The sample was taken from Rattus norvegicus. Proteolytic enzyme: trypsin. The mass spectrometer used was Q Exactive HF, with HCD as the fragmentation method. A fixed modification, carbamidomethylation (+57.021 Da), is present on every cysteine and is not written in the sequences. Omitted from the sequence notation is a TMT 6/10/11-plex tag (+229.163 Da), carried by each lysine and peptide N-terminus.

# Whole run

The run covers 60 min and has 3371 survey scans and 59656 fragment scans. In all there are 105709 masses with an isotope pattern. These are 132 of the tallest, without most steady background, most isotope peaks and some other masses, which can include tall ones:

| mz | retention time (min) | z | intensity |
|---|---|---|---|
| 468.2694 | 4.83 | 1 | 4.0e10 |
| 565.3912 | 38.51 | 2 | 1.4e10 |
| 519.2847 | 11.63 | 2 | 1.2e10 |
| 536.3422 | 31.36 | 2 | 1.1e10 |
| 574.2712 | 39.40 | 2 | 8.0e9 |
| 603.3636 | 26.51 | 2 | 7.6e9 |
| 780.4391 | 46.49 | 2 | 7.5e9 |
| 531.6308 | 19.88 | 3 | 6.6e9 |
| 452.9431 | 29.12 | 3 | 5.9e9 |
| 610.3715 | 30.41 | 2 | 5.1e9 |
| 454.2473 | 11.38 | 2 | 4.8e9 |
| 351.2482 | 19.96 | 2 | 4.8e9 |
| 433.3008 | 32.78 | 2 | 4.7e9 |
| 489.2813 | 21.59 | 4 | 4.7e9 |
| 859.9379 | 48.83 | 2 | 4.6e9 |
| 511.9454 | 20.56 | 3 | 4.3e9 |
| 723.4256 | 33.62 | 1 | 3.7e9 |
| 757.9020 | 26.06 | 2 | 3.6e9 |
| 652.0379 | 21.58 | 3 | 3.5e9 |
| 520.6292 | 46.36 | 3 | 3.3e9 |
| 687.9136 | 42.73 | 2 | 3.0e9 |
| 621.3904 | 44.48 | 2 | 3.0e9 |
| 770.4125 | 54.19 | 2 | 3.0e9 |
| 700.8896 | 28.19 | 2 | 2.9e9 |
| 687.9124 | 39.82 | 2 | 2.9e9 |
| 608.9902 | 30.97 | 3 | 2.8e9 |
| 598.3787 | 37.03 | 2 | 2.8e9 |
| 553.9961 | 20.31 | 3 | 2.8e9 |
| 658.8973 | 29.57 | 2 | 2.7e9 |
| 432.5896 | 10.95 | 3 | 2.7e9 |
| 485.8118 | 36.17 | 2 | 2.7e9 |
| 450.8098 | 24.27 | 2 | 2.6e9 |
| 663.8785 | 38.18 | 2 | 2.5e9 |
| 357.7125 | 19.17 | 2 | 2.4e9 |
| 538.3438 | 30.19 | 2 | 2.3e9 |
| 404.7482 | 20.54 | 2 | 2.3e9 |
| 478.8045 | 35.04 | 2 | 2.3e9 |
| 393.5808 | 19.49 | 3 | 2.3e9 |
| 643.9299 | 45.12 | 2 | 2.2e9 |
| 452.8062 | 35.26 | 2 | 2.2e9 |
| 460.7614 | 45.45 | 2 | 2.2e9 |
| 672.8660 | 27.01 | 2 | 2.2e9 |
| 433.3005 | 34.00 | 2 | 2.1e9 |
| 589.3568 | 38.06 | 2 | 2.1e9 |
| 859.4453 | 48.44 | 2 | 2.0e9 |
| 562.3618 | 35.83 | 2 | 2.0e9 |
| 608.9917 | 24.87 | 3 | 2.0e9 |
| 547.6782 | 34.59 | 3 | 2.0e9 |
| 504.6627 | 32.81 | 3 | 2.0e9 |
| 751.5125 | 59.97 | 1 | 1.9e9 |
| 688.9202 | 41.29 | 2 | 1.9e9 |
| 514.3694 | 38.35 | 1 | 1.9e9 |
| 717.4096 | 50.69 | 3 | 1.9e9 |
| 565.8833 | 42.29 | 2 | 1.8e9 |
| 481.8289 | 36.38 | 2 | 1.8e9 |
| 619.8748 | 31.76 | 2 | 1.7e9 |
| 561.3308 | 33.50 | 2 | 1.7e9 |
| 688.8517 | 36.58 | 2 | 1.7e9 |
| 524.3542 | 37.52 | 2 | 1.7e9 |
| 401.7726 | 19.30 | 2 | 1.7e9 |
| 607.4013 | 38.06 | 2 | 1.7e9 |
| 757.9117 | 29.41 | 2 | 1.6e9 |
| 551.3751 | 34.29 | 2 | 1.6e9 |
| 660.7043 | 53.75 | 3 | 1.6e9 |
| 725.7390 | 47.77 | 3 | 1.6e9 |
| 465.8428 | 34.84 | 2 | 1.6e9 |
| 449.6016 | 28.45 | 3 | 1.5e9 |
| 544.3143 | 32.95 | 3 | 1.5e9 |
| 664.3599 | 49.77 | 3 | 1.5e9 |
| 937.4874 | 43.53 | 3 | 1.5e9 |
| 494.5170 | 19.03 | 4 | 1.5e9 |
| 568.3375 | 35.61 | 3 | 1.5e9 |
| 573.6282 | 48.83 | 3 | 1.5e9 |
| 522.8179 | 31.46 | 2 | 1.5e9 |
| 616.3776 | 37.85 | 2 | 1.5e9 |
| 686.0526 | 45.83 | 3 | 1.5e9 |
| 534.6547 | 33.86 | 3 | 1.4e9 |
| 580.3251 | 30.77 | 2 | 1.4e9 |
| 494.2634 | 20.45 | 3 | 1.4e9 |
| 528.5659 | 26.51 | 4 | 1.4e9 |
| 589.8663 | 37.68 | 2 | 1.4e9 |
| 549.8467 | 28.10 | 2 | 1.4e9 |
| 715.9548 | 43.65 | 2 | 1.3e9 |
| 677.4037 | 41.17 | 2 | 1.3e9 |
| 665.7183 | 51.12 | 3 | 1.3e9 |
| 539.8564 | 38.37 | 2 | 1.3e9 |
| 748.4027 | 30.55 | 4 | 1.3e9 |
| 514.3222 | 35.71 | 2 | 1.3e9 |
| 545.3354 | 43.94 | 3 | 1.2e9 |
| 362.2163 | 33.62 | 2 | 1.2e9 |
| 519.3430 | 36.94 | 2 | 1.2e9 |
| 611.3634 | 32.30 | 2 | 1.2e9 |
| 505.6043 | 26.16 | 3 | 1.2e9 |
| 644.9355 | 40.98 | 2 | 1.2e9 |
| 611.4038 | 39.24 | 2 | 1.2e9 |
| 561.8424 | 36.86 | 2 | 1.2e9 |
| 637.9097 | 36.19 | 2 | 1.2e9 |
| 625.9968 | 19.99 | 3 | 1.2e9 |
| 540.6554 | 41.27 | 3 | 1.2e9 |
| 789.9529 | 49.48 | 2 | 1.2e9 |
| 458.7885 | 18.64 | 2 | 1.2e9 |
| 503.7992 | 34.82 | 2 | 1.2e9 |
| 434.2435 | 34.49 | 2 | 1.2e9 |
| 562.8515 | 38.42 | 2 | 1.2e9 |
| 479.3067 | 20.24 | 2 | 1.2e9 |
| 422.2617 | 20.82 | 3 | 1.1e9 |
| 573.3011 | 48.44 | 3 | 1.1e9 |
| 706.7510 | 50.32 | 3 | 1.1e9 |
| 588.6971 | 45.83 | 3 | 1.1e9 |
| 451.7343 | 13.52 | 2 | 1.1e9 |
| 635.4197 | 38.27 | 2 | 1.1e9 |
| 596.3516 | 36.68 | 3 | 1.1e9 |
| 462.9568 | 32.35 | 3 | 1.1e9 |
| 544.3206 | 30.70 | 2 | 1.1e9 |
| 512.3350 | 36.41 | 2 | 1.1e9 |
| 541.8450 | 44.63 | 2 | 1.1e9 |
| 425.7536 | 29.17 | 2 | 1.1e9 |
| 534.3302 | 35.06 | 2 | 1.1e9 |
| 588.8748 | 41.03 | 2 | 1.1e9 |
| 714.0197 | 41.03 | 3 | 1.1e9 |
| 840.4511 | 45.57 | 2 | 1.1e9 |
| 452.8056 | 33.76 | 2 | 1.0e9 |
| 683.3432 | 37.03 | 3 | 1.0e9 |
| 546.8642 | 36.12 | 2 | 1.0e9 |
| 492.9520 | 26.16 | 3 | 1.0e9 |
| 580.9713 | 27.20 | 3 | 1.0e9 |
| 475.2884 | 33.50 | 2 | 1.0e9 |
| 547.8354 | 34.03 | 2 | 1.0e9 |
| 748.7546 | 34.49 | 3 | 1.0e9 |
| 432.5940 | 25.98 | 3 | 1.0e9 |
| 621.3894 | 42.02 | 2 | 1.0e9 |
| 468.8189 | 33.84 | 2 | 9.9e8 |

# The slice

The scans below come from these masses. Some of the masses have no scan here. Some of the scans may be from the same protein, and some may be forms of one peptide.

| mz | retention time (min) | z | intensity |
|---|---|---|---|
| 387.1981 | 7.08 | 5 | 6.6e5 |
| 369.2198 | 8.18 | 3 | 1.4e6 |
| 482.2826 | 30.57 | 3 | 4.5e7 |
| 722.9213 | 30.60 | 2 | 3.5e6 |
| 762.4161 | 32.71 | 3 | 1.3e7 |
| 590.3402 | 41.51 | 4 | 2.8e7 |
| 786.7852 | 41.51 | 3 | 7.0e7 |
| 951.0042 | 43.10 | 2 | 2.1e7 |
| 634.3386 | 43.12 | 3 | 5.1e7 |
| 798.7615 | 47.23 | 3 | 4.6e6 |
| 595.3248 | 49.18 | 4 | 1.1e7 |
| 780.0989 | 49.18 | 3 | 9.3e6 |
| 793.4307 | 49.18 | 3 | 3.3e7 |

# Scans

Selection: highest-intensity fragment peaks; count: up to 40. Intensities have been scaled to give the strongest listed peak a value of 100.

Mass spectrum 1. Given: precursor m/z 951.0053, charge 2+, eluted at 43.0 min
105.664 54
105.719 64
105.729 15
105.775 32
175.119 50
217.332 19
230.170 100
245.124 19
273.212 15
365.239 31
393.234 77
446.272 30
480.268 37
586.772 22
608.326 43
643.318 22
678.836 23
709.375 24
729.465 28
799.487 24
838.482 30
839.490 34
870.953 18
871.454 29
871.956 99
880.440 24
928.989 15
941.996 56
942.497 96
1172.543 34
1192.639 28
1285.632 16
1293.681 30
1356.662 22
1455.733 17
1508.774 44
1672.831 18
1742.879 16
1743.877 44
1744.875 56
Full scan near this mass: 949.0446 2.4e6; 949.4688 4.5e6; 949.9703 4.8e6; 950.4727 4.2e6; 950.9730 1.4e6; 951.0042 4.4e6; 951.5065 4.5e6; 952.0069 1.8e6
Top candidate: YSQTGNYELAVALSR
Assignment confidence: 0.99
Interpreted peaks:
* 175.119 = y1
* 446.272 = y4
* 729.465 = y7
* 365.239 = y7(2+)
* 1192.639 = y11
* 1293.681 = y12
* 1508.774 = y14
* 393.234 = b1
* 480.268 = b2
* 608.326 = b3
* 709.375 = b4
* 880.440 = b6
* 1172.543 = b8
* 1285.632 = b9
* 1356.662 = b10
* 1455.733 = b11
* 245.124 = y2-17
* 941.996 = p-18(2+)
* 942.497 = p-17(2+)
* 230.170 = intact tag

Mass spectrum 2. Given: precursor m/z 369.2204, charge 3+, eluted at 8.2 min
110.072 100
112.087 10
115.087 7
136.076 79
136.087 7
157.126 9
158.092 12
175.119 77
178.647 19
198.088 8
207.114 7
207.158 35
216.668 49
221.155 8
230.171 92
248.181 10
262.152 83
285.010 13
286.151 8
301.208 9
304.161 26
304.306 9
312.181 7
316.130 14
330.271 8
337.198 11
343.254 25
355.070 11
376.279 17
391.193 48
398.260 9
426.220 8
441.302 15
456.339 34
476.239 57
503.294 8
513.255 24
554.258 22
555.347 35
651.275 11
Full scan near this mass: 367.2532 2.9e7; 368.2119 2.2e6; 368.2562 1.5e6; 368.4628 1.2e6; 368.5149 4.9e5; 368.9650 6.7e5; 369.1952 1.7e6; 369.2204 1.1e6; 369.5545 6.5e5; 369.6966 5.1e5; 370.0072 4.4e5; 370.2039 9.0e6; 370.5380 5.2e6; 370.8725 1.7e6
Top candidate: LIHSNHR
Assignment confidence: 0.99
Interpreted peaks:
* 175.119 = y1
* 312.181 = y2
* 426.220 = y3
* 513.255 = y4
* 343.254 = b1
* 456.339 = b2
* 158.092 = y1-17
* 110.072 = Imm-H
* 112.087 = Imm-R-17
* 230.171 = intact tag

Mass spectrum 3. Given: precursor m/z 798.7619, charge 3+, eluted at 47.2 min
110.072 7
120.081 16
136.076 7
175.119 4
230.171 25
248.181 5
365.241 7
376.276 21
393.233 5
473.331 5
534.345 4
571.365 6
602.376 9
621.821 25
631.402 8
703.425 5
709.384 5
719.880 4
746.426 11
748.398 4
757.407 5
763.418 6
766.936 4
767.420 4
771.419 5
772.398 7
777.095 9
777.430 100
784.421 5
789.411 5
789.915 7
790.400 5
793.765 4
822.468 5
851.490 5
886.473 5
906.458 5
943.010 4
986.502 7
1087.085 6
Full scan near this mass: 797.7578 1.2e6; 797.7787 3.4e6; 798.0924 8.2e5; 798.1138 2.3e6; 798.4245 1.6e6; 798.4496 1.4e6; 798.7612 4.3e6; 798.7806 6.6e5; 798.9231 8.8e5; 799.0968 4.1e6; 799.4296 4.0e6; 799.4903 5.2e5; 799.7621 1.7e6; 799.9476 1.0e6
Top candidate: YM(+15.99)VLVPSQLYTETPEK and a sodium ion in place of a proton (+21.982 Da), position not fixed by the fragments
Assignment confidence: 0.40
Next best: something else (0.60)
Interpreted peaks:
* 376.276 = y1
* 602.376 = y3
* 703.425 = y4
* 772.398 = y11(2+)
* 393.233 = b1
* 851.490 = b5
* 365.241 = a1
* 777.430 = p-64(3+)
* 136.076 = Imm-Y
* 230.171 = intact tag

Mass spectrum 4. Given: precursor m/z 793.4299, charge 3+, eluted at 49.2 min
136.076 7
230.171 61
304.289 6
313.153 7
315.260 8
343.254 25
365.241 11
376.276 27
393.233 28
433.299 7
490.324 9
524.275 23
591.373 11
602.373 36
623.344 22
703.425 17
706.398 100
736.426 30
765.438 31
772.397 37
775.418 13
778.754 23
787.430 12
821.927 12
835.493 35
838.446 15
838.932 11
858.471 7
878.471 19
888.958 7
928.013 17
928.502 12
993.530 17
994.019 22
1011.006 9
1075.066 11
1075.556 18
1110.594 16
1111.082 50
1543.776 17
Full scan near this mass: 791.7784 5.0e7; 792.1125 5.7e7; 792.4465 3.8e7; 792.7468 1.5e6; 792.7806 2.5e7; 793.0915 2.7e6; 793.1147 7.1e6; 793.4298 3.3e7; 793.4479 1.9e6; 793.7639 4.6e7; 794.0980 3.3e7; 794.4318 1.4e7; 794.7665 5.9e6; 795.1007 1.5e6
Top candidate: YMVLVPSQLYTETPEK + a sodium ion in place of a proton (+21.982 Da) (site open)
Assignment confidence: 0.90
Interpreted peaks:
* 376.276 = y1
* 602.373 = y3
* 703.425 = y4
* 1543.776 = y11
* 772.397 = y11(2+)
* 821.927 = y12(2+)
* 878.471 = y13(2+)
* 928.013 = y14(2+)
* 993.530 = y15(2+)
* 393.233 = b1
* 524.275 = b2
* 623.344 = b3
* 736.426 = b4
* 835.493 = b5
* 365.241 = a1
* 787.430 = p-18(3+)
* 313.153 = internal-PSQ
* 136.076 = Imm-Y
* 230.171 = intact tag

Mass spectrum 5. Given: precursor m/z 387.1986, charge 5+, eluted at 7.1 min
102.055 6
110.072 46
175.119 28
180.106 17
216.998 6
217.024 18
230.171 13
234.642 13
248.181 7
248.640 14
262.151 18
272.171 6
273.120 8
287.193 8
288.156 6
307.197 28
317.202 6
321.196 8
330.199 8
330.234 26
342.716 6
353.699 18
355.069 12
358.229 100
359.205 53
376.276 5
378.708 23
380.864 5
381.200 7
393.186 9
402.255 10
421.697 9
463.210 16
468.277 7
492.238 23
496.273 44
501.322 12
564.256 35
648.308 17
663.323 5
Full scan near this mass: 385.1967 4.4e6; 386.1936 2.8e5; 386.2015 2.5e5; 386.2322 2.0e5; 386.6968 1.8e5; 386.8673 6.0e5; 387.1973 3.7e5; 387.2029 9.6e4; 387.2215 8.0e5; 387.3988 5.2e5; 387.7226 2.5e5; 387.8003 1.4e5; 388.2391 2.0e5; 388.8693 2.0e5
Top candidate: DSSEHGAGGHRPGVPSR
Assignment confidence: 0.75
Next best: something else (0.25)
Interpreted peaks:
* 175.119 = y1
* 262.151 = y2
* 359.205 = y3
* 180.106 = y3(2+)
* 648.308 = b4
* 393.186 = b5(2+)
* 421.697 = b6(2+)
* 492.238 = b13(3+)
* 317.202 = a1
* 102.055 = Imm-E
* 110.072 = Imm-H
* 230.171 = intact tag

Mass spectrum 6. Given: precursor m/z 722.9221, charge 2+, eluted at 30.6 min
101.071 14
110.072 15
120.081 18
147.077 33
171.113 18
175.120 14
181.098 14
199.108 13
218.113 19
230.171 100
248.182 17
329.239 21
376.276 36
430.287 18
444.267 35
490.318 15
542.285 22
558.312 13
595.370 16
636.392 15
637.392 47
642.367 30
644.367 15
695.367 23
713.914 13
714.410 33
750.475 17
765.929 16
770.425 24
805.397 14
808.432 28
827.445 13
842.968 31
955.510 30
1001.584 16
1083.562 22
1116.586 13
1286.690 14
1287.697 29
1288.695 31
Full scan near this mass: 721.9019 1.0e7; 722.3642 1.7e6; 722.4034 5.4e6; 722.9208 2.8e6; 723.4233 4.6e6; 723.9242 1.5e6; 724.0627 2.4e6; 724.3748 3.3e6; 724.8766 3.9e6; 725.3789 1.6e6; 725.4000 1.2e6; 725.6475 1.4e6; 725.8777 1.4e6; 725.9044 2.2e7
Top candidate: VDNHLFNK
Assignment confidence: 0.99
Interpreted peaks:
* 376.276 = y1
* 490.318 = y2
* 637.392 = y3
* 750.475 = y4
* 1001.584 = y6
* 1116.586 = y7
* 329.239 = b1
* 444.267 = b2
* 558.312 = b3
* 695.367 = b4
* 955.510 = b6
* 713.914 = p-18(2+)
* 714.410 = p-17(2+)
* 110.072 = Imm-H
* 120.081 = Imm-F
* 230.171 = intact tag

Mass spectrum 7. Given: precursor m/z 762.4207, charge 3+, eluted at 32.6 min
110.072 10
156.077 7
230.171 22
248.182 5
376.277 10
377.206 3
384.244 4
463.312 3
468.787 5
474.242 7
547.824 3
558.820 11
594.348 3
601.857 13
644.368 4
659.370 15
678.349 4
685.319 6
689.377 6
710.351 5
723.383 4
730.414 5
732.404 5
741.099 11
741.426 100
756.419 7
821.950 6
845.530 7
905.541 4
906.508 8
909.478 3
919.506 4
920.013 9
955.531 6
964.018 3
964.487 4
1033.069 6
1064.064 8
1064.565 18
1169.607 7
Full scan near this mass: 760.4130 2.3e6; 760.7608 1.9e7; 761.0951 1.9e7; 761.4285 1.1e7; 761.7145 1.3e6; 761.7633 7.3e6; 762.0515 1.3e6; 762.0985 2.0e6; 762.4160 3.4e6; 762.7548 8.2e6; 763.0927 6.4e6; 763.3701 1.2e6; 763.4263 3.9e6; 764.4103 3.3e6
Top candidate: EDGEVKPYSVEMSK
Assignment confidence: 0.90
Interpreted peaks:
* 376.277 = y1
* 463.312 = y2
* 594.348 = y3
* 723.383 = y4
* 909.478 = y6
* 1169.607 = y8
* 906.508 = y12(2+)
* 964.018 = y13(2+)
* 474.242 = b2
* 558.820 = b6(2+)
* 732.404 = b9(2+)
* 756.419 = p-18(3+)
* 230.171 = intact tag

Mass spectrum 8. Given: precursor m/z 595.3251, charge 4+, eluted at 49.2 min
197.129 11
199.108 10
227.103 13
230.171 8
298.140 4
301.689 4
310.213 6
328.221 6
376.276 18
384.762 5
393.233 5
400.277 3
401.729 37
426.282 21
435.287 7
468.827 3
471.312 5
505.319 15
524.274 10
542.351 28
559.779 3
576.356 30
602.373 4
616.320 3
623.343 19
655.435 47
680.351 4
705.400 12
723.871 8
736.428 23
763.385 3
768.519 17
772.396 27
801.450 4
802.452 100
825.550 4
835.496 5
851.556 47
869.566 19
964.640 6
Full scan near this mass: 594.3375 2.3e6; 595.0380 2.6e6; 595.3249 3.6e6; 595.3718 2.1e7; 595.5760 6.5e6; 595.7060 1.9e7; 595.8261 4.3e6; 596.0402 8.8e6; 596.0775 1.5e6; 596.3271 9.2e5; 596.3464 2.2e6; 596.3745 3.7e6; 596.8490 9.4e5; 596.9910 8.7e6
The same neutral mass as scan 4, at another charge and at about the same time. The peaks in common include scan 4's b1, b2, b3, b4, b5, y1, y3 and y11(2+).
Top candidate: YMVLVPSQLYTETPEK + a sodium ion in place of a proton (+21.982 Da) (site open)
Assignment confidence: 0.90
Interpreted peaks:
* 376.276 = y1
* 505.319 = y2
* 602.373 = y3
* 301.689 = y3(2+)
* 559.779 = y7(2+)
* 616.320 = y8(2+)
* 680.351 = y9(2+)
* 723.871 = y10(2+)
* 772.396 = y11(2+)
* 393.233 = b1
* 524.274 = b2
* 623.343 = b3
* 736.428 = b4
* 835.496 = b5
* 763.385 = y11-18(2+)
* 310.213 = internal-LVP
* 230.171 = intact tag

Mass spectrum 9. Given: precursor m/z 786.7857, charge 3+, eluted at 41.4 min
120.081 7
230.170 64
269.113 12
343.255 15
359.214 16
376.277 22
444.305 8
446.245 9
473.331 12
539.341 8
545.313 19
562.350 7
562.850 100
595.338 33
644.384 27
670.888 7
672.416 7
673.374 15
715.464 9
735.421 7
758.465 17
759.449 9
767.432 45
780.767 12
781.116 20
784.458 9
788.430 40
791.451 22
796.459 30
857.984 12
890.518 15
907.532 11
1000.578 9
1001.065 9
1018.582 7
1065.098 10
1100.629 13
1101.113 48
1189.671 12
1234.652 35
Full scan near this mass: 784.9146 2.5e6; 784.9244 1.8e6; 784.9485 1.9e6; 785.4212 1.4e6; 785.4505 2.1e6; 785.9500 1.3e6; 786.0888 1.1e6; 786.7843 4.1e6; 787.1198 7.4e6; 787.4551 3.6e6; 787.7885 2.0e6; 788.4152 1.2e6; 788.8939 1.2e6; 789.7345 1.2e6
Top candidate: ESVVFVQTDKPMYK
Assignment confidence: 0.99
Interpreted peaks:
* 376.277 = y1
* 539.341 = y2
* 767.432 = y4
* 562.850 = y5(2+)
* 670.888 = y7(2+)
* 784.458 = y9(2+)
* 857.984 = y10(2+)
* 1000.578 = y13(2+)
* 359.214 = b1
* 446.245 = b2
* 545.313 = b3
* 644.384 = b4
* 791.451 = b5
* 890.518 = b6
* 1018.582 = b7
* 1234.652 = b9
* 796.459 = b10(2+)
* 781.116 = p-17(3+)
* 120.081 = Imm-F
* 230.170 = intact tag

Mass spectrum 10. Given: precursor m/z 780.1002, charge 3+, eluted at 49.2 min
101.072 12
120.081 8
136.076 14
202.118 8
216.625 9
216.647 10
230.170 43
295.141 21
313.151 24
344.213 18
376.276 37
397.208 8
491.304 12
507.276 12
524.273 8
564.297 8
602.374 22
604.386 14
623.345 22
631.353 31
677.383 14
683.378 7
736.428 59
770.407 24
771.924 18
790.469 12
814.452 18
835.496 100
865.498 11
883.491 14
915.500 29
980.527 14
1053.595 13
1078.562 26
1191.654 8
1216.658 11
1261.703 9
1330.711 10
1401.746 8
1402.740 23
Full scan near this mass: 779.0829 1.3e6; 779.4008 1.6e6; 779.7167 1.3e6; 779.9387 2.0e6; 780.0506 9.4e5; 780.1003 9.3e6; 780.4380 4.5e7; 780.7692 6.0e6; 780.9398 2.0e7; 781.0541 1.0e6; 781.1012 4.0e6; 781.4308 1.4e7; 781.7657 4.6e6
Against scan 4, the neutral mass is about 39.99 Da lighter. Recurring here: scan 4's b2, b3, b4, b5, y1 and y3.
Top candidate: YMVLVPSQLYTET(-18.01)PEK
Assignment confidence: 0.55
Next best: YMVLVPSQLYTE(-18.01)TPEK (0.20); YMVLVPSQLYT(-18.01)ETPEK (0.15)
These differ only in where the modification sits.
Interpreted peaks for the leading candidate:
* 376.276 = y1
* 602.374 = y3
* 814.452 = y5
* 915.500 = y6
* 1078.562 = y7
* 1191.654 = y8
* 524.273 = b2
* 623.345 = b3
* 736.428 = b4
* 835.496 = b5
* 295.141 = internal-PSQ-18
* 313.151 = internal-PSQ
* 101.072 = Imm-Q
* 136.076 = Imm-Y
* 230.170 = intact tag

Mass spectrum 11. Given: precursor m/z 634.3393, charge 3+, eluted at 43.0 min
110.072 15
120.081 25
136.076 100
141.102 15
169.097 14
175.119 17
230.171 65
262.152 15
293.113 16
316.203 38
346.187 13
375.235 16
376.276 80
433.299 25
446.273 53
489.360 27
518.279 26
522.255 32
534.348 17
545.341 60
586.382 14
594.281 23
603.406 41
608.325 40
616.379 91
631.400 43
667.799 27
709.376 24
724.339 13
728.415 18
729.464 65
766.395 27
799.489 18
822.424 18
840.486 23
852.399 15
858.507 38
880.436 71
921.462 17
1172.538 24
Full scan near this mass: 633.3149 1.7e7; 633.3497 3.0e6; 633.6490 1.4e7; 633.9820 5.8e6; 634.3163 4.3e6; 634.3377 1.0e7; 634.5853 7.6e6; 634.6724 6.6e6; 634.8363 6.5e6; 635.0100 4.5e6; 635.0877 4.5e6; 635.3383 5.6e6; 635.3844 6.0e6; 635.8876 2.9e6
The same neutral mass as scan 1, in a different charge state and at about the same time. Shared peaks include that scan's b3, b4, b6, b8, y1, y4 and y7.
Top candidate: YSQTGNYELAVALSR
Assignment confidence: 0.99
Interpreted peaks:
* 175.119 = y1
* 262.152 = y2
* 375.235 = y3
* 446.273 = y4
* 545.341 = y5
* 616.379 = y6
* 729.464 = y7
* 858.507 = y8
* 608.325 = b3
* 709.376 = b4
* 766.395 = b5
* 880.436 = b6
* 1172.538 = b8
* 293.113 = internal-YE
* 136.076 = Imm-Y
* 230.171 = intact tag

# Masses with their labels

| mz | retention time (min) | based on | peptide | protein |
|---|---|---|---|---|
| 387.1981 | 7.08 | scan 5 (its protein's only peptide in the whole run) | DSSEHGAGGHRPGVPSR (uncertain) | Dvl2, if the peptide is right (rests on one peptide) |
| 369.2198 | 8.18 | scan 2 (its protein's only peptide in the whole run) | LIHSNHR | Timm10b (rests on one peptide) |
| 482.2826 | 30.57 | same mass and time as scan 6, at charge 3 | VDNHLFNK | Pip4k2a (or a close relative) |
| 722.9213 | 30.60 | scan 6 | VDNHLFNK | Pip4k2a (or a close relative) |
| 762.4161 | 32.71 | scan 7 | EDGEVKPYSVEMSK | Commd8 |
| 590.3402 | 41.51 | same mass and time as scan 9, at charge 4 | ESVVFVQTDKPMYK | A1i3 (or a close relative) |
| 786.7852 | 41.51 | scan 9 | ESVVFVQTDKPMYK | A1i3 (or a close relative) |
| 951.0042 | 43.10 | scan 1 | YSQTGNYELAVALSR | Ddost |
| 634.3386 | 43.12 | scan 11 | YSQTGNYELAVALSR | Ddost |
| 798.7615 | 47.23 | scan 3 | YM(+15.99)VLVPSQLYTETPEK with a sodium ion in place of a proton (+21.982 Da); the site is not settled (only a guess) | A1i3 (or a close relative), if the peptide is right |
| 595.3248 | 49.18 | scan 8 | YMVLVPSQLYTETPEK and a sodium ion in place of a proton (+21.982 Da), position not fixed by the fragments | A1i3 (or a close relative) |
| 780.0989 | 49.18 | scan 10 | YMVLVPSQLYTET(-18.01)PEK (site uncertain) | A1i3 (or a close relative) |
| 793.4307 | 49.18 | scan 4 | YMVLVPSQLYTETPEK with a sodium ion in place of a proton (+21.982 Da) (unlocalised) | A1i3 (or a close relative) |

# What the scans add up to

- Scans 4, 8, 9 and 10: 2 peptides of Alpha-1-inhibitor 3 (A1i3, P14046). These scans cover residues 31-46 and 126-139 of its 1477 residues. Each could also come from a close relative. Scan 3 may belong here too.